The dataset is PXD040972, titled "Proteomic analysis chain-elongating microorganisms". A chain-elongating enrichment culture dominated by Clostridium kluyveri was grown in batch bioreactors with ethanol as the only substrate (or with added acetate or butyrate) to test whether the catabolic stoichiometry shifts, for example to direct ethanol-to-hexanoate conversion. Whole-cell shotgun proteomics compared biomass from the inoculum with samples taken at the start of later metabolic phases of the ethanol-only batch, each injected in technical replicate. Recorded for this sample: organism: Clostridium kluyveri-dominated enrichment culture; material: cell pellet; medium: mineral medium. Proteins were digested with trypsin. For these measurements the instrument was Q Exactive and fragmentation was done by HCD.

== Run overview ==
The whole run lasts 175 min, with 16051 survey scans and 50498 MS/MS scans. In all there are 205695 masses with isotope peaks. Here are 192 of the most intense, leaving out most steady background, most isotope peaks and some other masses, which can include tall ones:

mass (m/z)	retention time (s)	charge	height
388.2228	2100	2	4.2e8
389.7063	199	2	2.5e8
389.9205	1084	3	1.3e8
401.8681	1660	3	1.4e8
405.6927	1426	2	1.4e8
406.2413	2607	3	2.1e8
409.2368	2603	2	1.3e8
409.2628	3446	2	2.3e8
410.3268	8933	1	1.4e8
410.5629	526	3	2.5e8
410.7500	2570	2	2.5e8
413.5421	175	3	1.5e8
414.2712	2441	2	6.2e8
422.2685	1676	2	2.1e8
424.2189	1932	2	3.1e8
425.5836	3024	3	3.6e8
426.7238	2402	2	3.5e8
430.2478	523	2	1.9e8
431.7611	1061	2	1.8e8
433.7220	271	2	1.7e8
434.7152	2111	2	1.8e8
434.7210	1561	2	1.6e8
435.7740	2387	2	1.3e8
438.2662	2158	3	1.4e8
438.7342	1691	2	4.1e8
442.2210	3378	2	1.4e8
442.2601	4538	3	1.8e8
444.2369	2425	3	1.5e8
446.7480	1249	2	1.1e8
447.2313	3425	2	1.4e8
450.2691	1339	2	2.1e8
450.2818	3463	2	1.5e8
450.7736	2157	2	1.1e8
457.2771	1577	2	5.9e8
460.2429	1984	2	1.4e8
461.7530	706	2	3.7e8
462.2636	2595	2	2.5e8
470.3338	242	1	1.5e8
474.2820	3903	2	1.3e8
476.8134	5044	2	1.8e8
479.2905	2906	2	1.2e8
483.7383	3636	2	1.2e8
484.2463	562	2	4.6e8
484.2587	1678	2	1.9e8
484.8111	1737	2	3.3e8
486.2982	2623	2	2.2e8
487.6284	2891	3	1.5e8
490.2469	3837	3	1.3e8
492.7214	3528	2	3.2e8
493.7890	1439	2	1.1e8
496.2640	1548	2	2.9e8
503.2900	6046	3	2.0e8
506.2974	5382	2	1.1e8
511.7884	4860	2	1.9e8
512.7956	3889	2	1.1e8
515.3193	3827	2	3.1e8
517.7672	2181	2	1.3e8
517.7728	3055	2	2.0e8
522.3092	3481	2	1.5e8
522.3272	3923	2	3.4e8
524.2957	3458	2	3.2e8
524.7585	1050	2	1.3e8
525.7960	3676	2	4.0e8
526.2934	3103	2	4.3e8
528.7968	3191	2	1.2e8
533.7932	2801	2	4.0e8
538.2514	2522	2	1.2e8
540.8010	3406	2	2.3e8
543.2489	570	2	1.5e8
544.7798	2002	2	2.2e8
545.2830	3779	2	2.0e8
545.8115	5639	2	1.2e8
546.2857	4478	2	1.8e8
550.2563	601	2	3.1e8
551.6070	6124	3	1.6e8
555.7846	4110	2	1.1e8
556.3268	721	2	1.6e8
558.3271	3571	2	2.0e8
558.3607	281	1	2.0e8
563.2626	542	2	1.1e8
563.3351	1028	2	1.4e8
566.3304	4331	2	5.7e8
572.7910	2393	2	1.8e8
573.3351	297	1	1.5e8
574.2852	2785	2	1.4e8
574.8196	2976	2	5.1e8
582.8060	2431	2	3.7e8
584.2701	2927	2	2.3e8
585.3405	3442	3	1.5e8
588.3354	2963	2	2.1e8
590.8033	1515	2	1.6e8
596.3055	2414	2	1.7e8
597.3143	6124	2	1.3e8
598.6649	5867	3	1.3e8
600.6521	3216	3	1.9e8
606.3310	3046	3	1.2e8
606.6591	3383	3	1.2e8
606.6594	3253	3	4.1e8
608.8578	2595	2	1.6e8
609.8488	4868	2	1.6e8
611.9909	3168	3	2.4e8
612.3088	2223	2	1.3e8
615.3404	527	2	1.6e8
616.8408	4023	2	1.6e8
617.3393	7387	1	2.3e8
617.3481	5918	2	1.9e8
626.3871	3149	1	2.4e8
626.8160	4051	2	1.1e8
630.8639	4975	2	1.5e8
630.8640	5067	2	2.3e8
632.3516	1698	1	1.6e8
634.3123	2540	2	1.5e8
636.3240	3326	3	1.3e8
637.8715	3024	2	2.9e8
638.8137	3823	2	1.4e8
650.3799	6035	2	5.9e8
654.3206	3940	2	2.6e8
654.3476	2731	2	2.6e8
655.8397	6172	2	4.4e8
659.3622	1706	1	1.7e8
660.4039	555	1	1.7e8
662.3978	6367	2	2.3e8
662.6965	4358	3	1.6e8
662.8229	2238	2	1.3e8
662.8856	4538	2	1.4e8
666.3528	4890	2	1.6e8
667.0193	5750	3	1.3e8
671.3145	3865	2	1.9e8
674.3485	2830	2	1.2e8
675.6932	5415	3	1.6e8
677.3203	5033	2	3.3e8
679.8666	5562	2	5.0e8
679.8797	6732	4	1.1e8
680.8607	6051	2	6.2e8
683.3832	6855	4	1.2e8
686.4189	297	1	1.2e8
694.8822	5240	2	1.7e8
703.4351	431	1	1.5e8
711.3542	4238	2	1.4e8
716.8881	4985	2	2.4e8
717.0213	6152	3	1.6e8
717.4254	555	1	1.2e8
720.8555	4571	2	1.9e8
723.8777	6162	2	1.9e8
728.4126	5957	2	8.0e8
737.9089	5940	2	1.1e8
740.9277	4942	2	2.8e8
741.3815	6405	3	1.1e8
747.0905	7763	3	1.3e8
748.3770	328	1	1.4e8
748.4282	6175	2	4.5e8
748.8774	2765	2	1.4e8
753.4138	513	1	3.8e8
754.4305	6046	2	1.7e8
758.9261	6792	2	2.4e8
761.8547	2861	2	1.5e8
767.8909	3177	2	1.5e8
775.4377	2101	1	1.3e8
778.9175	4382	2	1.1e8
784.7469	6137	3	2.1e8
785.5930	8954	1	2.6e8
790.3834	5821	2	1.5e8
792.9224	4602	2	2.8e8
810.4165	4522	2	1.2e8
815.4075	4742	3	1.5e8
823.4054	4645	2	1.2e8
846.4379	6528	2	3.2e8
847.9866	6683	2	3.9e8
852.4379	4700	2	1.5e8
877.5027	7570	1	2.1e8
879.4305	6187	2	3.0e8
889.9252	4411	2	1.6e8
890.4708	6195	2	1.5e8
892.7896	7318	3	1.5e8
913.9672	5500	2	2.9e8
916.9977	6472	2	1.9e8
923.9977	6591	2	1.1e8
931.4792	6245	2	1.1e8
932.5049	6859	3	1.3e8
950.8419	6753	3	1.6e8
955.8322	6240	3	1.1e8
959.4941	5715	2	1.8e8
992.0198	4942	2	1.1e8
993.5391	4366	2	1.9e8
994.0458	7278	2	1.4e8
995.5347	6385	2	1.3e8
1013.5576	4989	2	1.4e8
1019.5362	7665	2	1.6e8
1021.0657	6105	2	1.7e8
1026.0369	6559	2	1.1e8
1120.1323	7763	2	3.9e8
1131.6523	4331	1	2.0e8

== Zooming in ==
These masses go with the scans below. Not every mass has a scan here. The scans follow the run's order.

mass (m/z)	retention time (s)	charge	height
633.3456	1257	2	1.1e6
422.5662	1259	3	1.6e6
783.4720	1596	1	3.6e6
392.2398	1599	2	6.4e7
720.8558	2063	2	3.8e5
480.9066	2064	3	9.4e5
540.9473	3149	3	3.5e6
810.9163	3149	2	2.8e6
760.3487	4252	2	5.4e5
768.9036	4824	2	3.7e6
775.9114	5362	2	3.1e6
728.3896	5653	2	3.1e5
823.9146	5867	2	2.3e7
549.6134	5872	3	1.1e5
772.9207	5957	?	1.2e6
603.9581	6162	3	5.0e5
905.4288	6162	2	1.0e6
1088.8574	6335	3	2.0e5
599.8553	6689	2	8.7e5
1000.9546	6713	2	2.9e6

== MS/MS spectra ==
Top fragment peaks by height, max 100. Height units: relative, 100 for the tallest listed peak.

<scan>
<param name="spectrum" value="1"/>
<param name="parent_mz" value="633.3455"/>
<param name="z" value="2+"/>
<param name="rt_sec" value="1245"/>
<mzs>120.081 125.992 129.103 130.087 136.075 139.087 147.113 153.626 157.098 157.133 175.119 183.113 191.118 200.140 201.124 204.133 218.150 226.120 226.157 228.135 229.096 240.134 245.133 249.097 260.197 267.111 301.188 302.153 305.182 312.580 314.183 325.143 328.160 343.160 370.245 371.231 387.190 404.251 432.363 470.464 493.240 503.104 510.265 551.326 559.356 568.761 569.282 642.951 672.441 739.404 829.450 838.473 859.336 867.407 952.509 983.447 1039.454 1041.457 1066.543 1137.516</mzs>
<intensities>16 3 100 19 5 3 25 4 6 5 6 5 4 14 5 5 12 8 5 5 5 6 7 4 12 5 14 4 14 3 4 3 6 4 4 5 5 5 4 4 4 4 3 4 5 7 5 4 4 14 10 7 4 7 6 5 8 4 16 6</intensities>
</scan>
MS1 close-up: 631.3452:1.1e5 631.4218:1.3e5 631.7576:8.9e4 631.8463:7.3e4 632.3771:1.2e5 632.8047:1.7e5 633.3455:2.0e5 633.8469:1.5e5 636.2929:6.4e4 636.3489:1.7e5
Ion assignments:
147.11  y1 +K
218.15  y2 +A
305.18  y3 +S
404.25  y4 +V
551.33  y5 +F
739.40  y7 +ST
838.47  y8 +V
952.51  y9 +N
1066.54  y10 +N
200.14  b2 +AK
314.18  b3 +N
129.10  y1-H2O
130.09  y1-NH3
201.12  y2-NH3
183.11  b2-NH3
510.27  b5-NH3
328.16  internal NNV
120.08  imm. F
Best candidate: AKNNVSTFVSAK, probability 99%

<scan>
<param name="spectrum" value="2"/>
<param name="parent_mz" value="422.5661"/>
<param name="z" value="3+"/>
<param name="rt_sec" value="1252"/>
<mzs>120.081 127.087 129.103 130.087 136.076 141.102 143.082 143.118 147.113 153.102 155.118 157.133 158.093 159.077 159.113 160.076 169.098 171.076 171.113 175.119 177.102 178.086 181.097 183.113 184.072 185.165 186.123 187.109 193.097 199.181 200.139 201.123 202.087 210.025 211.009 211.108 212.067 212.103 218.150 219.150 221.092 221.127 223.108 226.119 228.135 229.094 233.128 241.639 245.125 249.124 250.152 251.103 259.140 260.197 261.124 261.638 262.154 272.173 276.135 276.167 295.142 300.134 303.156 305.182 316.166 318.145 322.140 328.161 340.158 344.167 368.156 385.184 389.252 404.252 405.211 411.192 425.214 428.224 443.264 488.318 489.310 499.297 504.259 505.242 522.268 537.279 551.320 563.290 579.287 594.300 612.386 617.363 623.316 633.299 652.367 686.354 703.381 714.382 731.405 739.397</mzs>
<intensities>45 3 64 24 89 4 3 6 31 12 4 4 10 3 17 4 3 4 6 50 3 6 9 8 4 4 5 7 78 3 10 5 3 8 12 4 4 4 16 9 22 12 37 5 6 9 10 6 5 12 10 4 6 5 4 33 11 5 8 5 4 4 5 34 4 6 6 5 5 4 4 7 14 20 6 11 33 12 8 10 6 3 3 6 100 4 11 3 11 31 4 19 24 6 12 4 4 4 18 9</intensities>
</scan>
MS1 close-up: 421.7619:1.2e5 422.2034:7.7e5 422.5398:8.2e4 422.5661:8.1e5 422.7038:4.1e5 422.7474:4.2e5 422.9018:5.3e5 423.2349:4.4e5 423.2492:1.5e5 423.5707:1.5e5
The same neutral mass as scan 1, in a different charge state and at about the same time. The peaks in common include that scan's b2, y1, y2, y3, y4, y5 and y7.
Ion assignments:
147.11  y1 +K
218.15  y2 +A
305.18  y3 +S
404.25  y4 +V
551.32  y5 +F
276.17  y5^2
652.37  y6 +T
739.40  y7 +S
200.14  b2 +AK
428.22  b4 +NN
129.10  y1-H2O
130.09  y1-NH3
201.12  y2-NH3
183.11  b2-NH3
120.08  imm. F
Best candidate: AKNNVSTFVSAK, probability 99%

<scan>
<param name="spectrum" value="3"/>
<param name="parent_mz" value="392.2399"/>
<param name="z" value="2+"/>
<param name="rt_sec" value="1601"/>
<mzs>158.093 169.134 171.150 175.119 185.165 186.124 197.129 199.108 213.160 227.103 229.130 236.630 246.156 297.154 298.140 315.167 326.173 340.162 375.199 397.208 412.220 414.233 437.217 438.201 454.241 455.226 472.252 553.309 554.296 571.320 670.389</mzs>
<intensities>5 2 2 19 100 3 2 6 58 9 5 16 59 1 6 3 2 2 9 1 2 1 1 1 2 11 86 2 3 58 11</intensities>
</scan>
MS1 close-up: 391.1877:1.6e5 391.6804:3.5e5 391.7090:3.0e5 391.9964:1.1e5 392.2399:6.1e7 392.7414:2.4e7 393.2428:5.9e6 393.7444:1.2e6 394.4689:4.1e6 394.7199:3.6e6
Ion assignments:
175.12  y1 +R
246.16  y2 +A
375.20  y3 +E
472.25  y4 +P
236.63  y4^2
571.32  y5 +V
670.39  y6 +V
213.16  b2 +LV
158.09  y1-NH3
229.13  y2-NH3
454.24  y4-H2O
455.23  y4-NH3
553.31  y5-H2O
554.30  y5-NH3
185.17  a2
169.13  internal VP-CO
197.13  internal VP
199.11  internal PE-CO
227.10  internal PE
298.14  internal PEA
326.17  internal VPE
397.21  internal VPEA
Best candidate: LVVPEAR, probability 99%

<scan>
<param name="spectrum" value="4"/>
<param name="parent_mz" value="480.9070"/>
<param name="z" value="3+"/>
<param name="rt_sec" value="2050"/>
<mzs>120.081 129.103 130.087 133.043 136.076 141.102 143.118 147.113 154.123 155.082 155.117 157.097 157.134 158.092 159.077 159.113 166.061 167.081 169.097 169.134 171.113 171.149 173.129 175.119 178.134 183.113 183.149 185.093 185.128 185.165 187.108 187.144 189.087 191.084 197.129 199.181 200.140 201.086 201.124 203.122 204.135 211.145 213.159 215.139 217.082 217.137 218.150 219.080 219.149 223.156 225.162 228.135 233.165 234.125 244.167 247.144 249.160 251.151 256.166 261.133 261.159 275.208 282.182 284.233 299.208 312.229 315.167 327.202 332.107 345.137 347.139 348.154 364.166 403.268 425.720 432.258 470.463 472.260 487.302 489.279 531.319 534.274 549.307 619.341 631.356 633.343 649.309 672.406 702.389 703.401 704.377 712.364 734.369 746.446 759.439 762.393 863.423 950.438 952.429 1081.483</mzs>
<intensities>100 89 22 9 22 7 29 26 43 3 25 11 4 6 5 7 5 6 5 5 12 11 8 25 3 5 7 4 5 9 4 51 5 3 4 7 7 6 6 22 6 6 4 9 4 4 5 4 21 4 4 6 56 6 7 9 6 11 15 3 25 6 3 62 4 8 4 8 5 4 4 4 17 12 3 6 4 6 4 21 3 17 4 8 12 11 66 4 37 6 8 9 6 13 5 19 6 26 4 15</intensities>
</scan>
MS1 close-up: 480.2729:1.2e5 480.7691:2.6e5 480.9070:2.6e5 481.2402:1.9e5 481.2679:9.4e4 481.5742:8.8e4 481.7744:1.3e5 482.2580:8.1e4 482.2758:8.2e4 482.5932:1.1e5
Ion assignments:
147.11  y1 +K
275.21  y2 +K
403.27  y4 +GA
619.34  y6 +SE
734.37  y7 +D
950.44  y9 +SE
1081.48  y10 +M
261.16  b2 +IF
129.10  y1-H2O
130.09  y1-NH3
233.17  a2
332.11  internal SED
120.08  imm. F
Best candidate: IFVMSEDSEGAKK, probability 99%

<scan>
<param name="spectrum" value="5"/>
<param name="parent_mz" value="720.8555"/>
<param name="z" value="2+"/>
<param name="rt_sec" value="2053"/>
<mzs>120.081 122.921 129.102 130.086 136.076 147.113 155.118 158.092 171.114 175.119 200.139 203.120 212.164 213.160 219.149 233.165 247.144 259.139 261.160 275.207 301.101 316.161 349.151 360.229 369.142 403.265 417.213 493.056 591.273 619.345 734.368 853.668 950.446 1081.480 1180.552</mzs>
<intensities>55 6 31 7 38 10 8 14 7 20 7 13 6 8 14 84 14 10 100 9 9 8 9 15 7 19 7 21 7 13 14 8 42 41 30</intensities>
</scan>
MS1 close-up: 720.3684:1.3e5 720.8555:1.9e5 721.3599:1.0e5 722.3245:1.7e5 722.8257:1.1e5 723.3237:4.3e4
Same neutral mass as scan 4, at another charge and at about the same time. Shared peaks include scan 4's b2, y1, y2, y4, y6, y7, y9 and y10.
Ion assignments:
147.11  y1 +K
275.21  y2 +K
403.27  y4 +GA
619.35  y6 +SE
734.37  y7 +D
950.45  y9 +SE
1081.48  y10 +M
1180.55  y11 +V
261.16  b2 +IF
360.23  b3 +V
129.10  y1-H2O
130.09  y1-NH3
233.17  a2
200.14  internal AK
219.15  internal FV-CO
247.14  internal FV
120.08  imm. F
Best candidate: IFVMSEDSEGAKK, probability 99%

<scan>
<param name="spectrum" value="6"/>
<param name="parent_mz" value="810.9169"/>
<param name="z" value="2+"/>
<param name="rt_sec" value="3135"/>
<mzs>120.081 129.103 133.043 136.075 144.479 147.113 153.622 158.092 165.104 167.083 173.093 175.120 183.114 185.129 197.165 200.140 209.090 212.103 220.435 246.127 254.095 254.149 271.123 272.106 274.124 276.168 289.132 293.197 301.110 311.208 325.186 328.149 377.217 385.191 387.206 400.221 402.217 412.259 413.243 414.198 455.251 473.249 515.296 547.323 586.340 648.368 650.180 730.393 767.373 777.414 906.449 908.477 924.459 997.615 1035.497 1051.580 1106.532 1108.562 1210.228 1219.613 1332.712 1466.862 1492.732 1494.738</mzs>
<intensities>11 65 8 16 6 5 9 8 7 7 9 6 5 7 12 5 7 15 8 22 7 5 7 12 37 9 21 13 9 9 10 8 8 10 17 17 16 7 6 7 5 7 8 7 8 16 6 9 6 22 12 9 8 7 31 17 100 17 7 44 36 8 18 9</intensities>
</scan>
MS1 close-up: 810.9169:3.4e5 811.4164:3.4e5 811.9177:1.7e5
Ion assignments:
175.12  y1 +R
276.17  y2 +T
377.22  y3 +T
547.32  y5 +GL
648.37  y6 +T
777.41  y7 +E
906.45  y8 +E
1035.50  y9 +E
1106.53  y10 +A
1219.61  y11 +I
1332.71  y12 +L
1492.73  y13 +C[Carbamidomethyl]
289.13  b2 +KC[Carbamidomethyl]
402.22  b3 +L
515.30  b4 +I
586.34  b5 +A
158.09  y1-NH3
271.12  b2-H2O
272.11  b2-NH3
385.19  b3-NH3
414.20  b7-NH3^2
185.13  internal IA
246.13  internal C[Carbamidomethyl]L-CO
274.12  internal C[Carbamidomethyl]L
387.21  internal C[Carbamidomethyl]LI
133.04  imm. C(cam)
Best candidate: KC[Carbamidomethyl]LIAEEETGLTTR, probability 99%

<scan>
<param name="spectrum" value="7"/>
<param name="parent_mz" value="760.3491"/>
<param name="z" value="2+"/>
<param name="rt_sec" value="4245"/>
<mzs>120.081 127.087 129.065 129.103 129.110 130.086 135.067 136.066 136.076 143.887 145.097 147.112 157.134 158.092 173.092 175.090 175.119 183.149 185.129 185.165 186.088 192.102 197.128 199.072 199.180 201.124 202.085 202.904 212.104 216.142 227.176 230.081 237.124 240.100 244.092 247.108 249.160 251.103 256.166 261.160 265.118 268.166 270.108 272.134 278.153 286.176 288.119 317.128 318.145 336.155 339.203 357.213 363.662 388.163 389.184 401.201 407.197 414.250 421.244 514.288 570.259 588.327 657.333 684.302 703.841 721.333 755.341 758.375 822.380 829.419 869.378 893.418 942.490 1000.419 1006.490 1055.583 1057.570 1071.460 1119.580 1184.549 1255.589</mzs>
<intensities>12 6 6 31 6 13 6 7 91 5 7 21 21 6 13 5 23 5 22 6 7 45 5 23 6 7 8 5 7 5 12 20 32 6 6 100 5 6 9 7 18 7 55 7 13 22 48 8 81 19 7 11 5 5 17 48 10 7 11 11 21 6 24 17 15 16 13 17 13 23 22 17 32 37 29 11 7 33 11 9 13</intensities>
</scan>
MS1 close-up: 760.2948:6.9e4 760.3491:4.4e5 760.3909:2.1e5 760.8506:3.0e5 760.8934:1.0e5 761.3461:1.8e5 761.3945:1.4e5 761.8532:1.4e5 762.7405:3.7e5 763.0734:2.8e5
Ion assignments:
147.11  y1 +K
278.15  y2 +M
407.20  y3 +E
570.26  y4 +Y
684.30  y5 +N
755.34  y6 +A
869.38  y7 +N
1000.42  y8 +M
1071.46  y9 +A
1184.55  y10 +L
1255.59  y11 +A
265.12  b2 +YT
336.16  b3 +A
129.10  y1-H2O
130.09  y1-NH3
389.18  y3-H2O
247.11  b2-H2O
318.15  b3-H2O
237.12  a2
145.10  internal TA-CO
157.13  internal AL-CO
158.09  internal NA-CO
173.09  internal TA
185.13  internal AL
186.09  internal NA
256.17  internal ALA
268.17  internal TAL-H2O
286.18  internal TAL
317.13  internal AMN
357.21  internal TALA
388.16  internal AMNA
136.08  imm. Y
Best candidate: YTALAMNANYEMK, probability 99%

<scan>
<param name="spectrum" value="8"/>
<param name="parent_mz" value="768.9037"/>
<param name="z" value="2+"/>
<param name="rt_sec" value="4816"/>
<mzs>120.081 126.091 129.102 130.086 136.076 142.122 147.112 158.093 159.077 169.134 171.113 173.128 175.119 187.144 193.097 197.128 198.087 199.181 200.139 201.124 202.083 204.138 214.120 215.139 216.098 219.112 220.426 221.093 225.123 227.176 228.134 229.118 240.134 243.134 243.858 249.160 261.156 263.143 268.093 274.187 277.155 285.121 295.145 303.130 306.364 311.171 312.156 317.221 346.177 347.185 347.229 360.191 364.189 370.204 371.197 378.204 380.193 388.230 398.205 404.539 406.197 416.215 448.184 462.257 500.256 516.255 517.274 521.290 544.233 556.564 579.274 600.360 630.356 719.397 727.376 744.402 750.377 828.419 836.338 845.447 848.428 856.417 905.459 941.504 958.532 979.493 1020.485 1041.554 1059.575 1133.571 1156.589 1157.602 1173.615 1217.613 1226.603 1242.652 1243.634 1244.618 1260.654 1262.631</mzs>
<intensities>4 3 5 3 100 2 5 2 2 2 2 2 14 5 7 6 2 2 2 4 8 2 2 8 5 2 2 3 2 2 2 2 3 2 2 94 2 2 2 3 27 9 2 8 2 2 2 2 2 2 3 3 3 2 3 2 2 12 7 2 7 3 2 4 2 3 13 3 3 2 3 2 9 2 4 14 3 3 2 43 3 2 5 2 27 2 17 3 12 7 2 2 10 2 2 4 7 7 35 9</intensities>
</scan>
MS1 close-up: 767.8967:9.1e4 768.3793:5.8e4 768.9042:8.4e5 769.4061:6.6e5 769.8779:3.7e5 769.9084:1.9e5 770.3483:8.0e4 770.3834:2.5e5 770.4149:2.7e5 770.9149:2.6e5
Ion assignments:
175.12  y1 +R
274.19  y2 +V
388.23  y3 +N
517.27  y4 +E
630.36  y5 +I
744.40  y6 +N
845.45  y7 +T
958.53  y8 +L
1059.58  y9 +T
1173.62  y10 +N
1260.65  y11 +S
277.16  b2 +YL
364.19  b3 +S
579.27  b5 +NT
158.09  y1-NH3
727.38  y6-NH3
828.42  y7-NH3
941.50  y8-NH3
521.29  y9-H2O^2
1156.59  y10-NH3
1242.65  y11-H2O
1243.63  y11-NH3
346.18  b3-H2O
249.16  a2
173.13  internal LS-CO
187.14  internal TL-CO
197.13  internal TL-H2O
198.09  internal NT-H2O
200.14  internal NI-CO
201.12  internal LS
202.08  internal SN
214.12  internal NV
215.14  internal TL
216.10  internal NT
225.12  internal IE-H2O
228.13  internal NI
243.13  internal IE
285.12  internal SNT-H2O
303.13  internal SNT
416.22  internal LSNT
136.08  imm. Y
1157.60  y10-NH3+i
Best candidate: YLSNTLTNIENVR, probability 99%

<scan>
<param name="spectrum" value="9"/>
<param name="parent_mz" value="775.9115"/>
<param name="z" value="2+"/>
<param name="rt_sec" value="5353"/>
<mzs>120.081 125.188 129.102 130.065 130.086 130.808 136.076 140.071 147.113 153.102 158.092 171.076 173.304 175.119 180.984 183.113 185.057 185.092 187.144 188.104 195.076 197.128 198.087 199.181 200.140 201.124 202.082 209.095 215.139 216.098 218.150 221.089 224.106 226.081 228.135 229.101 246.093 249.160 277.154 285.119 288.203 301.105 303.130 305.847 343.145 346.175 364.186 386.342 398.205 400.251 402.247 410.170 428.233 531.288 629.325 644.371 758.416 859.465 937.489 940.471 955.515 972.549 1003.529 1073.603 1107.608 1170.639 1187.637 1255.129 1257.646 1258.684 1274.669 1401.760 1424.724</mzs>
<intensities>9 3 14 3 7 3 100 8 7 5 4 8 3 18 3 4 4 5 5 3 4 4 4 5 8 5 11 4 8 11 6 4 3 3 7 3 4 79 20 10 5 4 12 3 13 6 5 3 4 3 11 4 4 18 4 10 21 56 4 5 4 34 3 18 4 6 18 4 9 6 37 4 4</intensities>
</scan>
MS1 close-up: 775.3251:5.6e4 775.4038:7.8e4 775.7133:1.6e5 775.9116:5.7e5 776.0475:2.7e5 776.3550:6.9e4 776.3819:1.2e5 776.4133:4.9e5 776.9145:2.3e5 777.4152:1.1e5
Relative to scan 8, the neutral mass is about 14.02 Da heavier. The peaks in common include scan 8's b2, b3 and y1. Shifted by that mass: scan 8's y4 to 531.29, y5 to 644.37, y6 to 758.42, y7 to 859.47, y8 to 972.55.
Ion assignments:
175.12  y1 +R
531.29  y4 +E[Methyl]NV
644.37  y5 +I
758.42  y6 +N
859.47  y7 +T
972.55  y8 +L
1073.60  y9 +T
1187.64  y10 +N
1274.67  y11 +S
277.15  b2 +YL
364.19  b3 +S
158.09  y1-NH3
955.52  y8-NH3
1257.65  y11-NH3
629.33  y11-NH3^2
346.18  b3-H2O
249.16  a2
183.11  internal LS-H2O
187.14  internal TL-CO
188.10  internal NT-CO
197.13  internal TL-H2O
198.09  internal NT-H2O
200.14  internal NI-CO
201.12  internal LS
202.08  internal SN
215.14  internal TL
216.10  internal NT
228.14  internal NI
285.12  internal SNT-H2O
303.13  internal SNT
136.08  imm. Y
Best candidate: YLSNTLTNIE[Methyl]NVR, probability 65%

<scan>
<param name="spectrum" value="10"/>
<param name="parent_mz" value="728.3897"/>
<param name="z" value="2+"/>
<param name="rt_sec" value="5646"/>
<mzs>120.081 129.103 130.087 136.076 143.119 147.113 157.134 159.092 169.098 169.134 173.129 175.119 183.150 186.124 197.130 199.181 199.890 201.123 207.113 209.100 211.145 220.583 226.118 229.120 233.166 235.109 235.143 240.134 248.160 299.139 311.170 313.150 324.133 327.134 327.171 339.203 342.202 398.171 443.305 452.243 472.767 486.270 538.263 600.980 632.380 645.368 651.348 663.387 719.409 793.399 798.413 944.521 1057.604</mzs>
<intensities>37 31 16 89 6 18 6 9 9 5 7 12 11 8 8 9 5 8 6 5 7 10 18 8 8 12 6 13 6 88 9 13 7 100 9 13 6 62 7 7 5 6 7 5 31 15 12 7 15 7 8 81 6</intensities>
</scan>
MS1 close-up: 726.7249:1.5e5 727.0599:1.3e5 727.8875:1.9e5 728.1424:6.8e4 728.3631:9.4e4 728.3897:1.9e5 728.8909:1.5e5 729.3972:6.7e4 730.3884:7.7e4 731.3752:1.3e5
Ion assignments:
147.11  y1 +K
632.38  y5
719.41  y6 +S
944.52  y8 +PQ
472.77  y8^2
1057.60  y9 +L
327.13  b2 +YY
398.17  b3 +A
129.10  y1-H2O
130.09  y1-NH3
299.14  a2
183.15  internal LP-CO
207.11  internal YA-CO
211.15  internal LP
226.12  internal PQ
235.11  internal YA
313.15  internal PQS
339.20  internal LPQ
486.27  internal PQLF
538.26  internal PQSPQ
651.35  internal PQSPQL
120.08  imm. F
136.08  imm. Y
Best candidate: YYALPQSPQLFK at M+1, probability 99%

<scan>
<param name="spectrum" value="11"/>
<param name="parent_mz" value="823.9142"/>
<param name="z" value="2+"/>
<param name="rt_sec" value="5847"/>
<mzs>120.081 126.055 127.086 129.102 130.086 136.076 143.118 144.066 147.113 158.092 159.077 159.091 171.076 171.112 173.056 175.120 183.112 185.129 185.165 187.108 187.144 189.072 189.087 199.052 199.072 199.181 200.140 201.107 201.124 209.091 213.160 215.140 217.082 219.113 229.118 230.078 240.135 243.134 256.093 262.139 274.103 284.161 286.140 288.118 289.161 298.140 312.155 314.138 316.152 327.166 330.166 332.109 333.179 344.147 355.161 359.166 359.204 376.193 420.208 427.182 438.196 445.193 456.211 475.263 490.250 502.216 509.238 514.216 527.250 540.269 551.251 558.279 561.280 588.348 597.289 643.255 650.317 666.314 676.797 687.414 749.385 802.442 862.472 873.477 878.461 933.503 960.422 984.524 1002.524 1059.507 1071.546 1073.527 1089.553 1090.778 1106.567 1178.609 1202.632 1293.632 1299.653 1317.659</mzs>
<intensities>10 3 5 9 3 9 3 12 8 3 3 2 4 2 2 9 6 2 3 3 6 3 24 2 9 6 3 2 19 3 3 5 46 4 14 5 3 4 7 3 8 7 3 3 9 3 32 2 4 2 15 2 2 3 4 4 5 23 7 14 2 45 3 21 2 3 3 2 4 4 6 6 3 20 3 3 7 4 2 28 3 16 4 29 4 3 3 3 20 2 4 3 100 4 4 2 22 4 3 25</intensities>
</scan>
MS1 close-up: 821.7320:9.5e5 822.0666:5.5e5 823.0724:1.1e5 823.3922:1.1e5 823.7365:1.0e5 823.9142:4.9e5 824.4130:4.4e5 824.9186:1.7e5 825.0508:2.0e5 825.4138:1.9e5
Ion assignments:
175.12  y1 +R
289.16  y3 +GG
376.19  y4 +S
475.26  y5 +V
588.35  y6 +I
687.41  y7 +V
802.44  y8 +D
873.48  y9 +A
1002.52  y10 +E
1089.55  y11 +S
1202.63  y12 +I
1317.66  y13 +D
217.08  b2 +DT
330.17  b3 +I
445.19  b4 +D
558.28  b5 +I
960.42  b9
158.09  y1-NH3
359.17  y4-NH3
984.52  y10-H2O
1071.55  y11-H2O
1299.65  y13-H2O
199.07  b2-H2O
312.16  b3-H2O
427.18  b4-H2O
540.27  b5-H2O
189.09  a2
183.11  internal IS-H2O
185.17  internal VI-CO
187.11  internal VS
187.14  internal TI-CO
201.12  internal IS
213.16  internal VI
215.14  internal TI
229.12  internal ID
286.14  internal ADV
288.12  internal SEA
298.14  internal DIS-H2O
316.15  internal DIS
Best candidate: DTIDISEADVIVSGGR, probability 99%

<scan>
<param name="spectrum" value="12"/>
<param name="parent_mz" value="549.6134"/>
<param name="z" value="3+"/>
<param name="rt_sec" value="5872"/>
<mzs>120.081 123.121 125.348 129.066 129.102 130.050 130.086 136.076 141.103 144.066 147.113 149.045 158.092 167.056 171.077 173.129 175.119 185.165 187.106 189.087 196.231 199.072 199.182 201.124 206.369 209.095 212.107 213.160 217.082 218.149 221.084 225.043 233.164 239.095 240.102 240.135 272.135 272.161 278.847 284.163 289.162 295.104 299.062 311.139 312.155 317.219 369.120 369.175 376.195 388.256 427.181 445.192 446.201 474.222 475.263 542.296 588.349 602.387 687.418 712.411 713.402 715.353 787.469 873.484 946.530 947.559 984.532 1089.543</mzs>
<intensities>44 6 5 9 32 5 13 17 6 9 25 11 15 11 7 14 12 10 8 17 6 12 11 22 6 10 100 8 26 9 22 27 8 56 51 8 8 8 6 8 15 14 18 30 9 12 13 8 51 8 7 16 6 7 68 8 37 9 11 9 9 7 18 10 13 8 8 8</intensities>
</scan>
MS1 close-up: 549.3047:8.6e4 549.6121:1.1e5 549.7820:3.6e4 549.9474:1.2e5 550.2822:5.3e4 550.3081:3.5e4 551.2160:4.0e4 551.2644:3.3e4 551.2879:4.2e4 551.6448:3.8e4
The same neutral mass as scan 11, at another charge and at about the same time. Shared peaks include that scan's y1, y3, y4, y5, y6, y7, y9 and y11.
Ion assignments:
175.12  y1 +R
289.16  y3 +GG
376.20  y4 +S
475.26  y5 +V
588.35  y6 +I
687.42  y7 +V
873.48  y9 +AD
1089.54  y11 +SE
217.08  b2 +DT
445.19  b4 +ID
158.09  y1-NH3
272.14  y3-NH3
199.07  b2-H2O
312.16  b3-H2O
427.18  b4-H2O
189.09  a2
Best candidate: DTIDISEADVIVSGGR, probability 99%

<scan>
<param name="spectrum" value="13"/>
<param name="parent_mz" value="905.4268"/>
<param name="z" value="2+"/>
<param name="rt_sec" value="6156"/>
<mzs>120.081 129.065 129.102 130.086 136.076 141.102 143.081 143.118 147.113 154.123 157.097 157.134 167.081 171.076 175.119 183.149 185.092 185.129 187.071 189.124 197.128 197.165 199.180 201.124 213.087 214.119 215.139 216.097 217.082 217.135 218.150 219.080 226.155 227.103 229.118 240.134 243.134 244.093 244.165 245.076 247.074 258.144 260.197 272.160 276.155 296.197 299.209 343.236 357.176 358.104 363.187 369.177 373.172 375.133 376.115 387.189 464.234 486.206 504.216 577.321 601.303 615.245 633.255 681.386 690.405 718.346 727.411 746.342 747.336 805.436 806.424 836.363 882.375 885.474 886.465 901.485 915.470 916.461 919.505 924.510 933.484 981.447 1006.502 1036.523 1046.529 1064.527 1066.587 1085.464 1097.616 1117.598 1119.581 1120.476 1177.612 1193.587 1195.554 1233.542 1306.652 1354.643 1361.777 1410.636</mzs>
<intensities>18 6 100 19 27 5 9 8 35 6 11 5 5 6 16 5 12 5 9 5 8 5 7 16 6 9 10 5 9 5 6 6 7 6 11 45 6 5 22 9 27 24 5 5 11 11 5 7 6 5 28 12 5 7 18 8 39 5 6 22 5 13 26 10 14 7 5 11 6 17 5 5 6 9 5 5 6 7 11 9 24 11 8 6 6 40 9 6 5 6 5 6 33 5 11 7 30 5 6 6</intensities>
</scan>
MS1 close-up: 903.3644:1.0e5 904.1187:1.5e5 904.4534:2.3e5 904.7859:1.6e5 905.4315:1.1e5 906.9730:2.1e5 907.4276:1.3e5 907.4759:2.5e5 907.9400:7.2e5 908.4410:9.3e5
Ion assignments:
147.11  y1 +K
276.16  y2 +E
363.19  y3 +S
464.23  y4 +T
577.32  y5 +L
690.41  y6 +L
805.44  y7 +D
933.48  y8 +Q
1064.53  y9 +M
1177.61  y10 +L
1306.65  y11 +E
247.07  b2 +MD
376.12  b3 +E
504.22  b4 +K
633.26  b5 +E
746.34  b6 +L
1120.48  b9 +MQD
1233.54  b10 +L
129.10  y1-H2O
130.09  y1-NH3
258.14  y2-H2O
915.47  y8-H2O
916.46  y8-NH3
1046.53  y9-H2O
358.10  b3-H2O
486.21  b4-H2O
615.25  b5-H2O
219.08  a2
718.35  a6
197.13  internal LT-H2O
201.12  internal DL-CO
215.14  internal LT
216.10  internal QD-CO
217.08  internal SE
229.12  internal DL
243.13  internal EL
244.09  internal QD
245.08  internal DE
357.18  internal QDL
369.18  internal EKE-H2O
373.17  internal DEK
375.13  internal MQD
387.19  internal EKE
Best candidate: MDEKELMQDLLTSEK, probability 90%

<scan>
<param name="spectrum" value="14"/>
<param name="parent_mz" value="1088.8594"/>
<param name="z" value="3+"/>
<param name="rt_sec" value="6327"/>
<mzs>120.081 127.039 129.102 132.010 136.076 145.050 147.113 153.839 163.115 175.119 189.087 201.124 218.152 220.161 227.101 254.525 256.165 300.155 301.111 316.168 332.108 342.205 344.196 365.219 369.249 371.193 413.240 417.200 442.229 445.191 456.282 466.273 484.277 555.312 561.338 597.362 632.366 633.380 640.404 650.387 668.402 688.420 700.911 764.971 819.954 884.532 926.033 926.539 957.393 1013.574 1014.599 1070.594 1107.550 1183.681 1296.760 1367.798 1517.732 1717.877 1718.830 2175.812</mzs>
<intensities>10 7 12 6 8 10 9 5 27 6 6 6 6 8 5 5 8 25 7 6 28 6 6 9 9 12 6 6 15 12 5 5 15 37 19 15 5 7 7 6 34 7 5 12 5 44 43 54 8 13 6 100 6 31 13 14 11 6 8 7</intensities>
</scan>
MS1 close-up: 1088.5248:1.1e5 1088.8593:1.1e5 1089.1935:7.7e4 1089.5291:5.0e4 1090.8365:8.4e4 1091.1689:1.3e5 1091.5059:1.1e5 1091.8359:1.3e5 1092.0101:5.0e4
Ion assignments:
147.11  y1 +K
218.15  y2 +A
365.22  y3 +F
561.34  y5 +PV
632.37  y6 +A
1107.55  y10
1517.73  y14
1717.88  y16 +SI
332.11  b3 +SED
445.19  b4 +L
129.10  y1-H2O
201.12  y2-NH3
189.09  a2
417.20  a4
120.08  imm. F
Best candidate: SEDLLEEQNFRPSSIPSPESC[Carbamidomethyl]EVAPVFAK at M+2, probability 85%

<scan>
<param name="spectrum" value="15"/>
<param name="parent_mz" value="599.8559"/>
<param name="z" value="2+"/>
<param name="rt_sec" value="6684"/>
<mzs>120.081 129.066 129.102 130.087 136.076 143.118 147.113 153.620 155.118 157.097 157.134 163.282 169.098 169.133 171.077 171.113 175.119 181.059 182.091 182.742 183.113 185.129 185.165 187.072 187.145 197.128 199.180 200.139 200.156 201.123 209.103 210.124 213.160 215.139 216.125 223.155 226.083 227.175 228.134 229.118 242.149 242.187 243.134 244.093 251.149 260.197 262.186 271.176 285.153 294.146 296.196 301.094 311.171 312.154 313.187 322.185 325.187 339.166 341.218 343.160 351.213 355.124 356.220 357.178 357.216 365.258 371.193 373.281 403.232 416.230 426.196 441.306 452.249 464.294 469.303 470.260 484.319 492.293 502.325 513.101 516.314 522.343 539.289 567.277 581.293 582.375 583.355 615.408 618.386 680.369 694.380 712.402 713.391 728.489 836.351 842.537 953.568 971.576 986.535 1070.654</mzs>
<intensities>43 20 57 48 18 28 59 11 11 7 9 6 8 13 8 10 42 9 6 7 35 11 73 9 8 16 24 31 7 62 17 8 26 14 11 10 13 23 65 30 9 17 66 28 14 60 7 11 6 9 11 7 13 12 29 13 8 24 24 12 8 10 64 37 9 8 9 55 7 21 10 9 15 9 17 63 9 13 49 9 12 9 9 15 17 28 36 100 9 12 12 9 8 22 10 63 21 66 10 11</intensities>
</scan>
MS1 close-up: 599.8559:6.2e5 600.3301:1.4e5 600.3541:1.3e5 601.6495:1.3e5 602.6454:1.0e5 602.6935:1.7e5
Ion assignments:
147.11  y1 +K
260.20  y2 +L
373.28  y3 +I
502.33  y4 +E
615.41  y5 +L
728.49  y6 +I
842.54  y7 +N
971.58  y8 +E
1070.65  y9 +V
129.07  b2 +GA
228.13  b3 +V
357.18  b4 +E
129.10  y1-H2O
130.09  y1-NH3
242.19  y2-H2O
953.57  y8-H2O
210.12  b3-H2O
339.17  b4-H2O
567.28  b6-NH3
200.14  a3
341.22  internal NIL
343.16  internal VEN
356.22  internal ILE
469.30  internal ILEI
470.26  internal ENIL
Best candidate: GAVENILEILK, probability 99%

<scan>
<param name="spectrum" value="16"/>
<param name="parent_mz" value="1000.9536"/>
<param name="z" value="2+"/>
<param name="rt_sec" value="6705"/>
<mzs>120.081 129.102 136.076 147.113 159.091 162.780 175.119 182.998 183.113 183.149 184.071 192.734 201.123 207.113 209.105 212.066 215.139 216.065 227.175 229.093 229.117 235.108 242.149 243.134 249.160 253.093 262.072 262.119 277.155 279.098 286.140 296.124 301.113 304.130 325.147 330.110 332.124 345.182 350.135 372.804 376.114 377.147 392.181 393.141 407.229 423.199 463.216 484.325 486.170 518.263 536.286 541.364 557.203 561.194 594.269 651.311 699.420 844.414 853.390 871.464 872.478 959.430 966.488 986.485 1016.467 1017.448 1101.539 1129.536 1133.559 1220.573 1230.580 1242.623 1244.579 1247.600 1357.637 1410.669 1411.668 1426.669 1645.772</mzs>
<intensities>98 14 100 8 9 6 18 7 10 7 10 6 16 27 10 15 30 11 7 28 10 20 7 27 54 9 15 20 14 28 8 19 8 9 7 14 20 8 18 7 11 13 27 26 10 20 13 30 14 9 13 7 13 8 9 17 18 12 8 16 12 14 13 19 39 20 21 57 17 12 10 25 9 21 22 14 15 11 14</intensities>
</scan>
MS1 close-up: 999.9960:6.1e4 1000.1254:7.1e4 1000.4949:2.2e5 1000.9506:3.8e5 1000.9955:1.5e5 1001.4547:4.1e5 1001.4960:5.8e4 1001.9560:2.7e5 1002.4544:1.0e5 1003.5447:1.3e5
Ion assignments:
296.12  y2 +NY
277.16  b2 +IY
392.18  b3 +D
463.22  b4 +A
594.27  b5 +M
844.41  b7 +LH
959.43  b8 +D
1016.47  b9 +G
1129.54  b10 +L
1242.62  b11 +I
1357.64  b12 +D
853.39  b15^2 +SFN
279.10  y2-NH3
393.14  y3-NH3
1426.67  b13-H2O
249.16  a2
1101.54  a10
201.12  internal ID-CO
207.11  internal SF-CO
227.18  internal LI
229.09  internal NN
229.12  internal ID
235.11  internal SF
253.09  internal HD
262.12  internal FN
286.14  internal DGL
350.14  internal YDA
423.20  internal LHDG
120.08  imm. F
136.08  imm. Y
Best candidate: IYDAMLHDGLIDSFNNY, probability 99%

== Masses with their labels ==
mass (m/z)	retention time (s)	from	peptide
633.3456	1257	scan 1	AKNNVSTFVSAK
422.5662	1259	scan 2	AKNNVSTFVSAK
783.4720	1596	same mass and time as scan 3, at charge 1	LVVPEAR
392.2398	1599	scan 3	LVVPEAR
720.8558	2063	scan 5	IFVMSEDSEGAKK
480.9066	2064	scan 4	IFVMSEDSEGAKK
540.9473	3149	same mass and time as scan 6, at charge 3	KC[Carbamidomethyl]LIAEEETGLTTR
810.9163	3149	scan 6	KC[Carbamidomethyl]LIAEEETGLTTR
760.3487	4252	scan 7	YTALAMNANYEMK
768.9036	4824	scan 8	YLSNTLTNIENVR
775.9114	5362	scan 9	YLSNTLTNIE[Methyl]NVR (uncertain)
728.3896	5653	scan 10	YYALPQSPQLFK at M+1
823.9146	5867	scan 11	DTIDISEADVIVSGGR
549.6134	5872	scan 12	DTIDISEADVIVSGGR
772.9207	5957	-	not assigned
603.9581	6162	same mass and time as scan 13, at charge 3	MDEKELMQDLLTSEK
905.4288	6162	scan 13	MDEKELMQDLLTSEK
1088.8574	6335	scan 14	SEDLLEEQNFRPSSIPSPESC[Carbamidomethyl]EVAPVFAK at M+2
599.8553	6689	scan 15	GAVENILEILK
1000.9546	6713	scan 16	IYDAMLHDGLIDSFNNY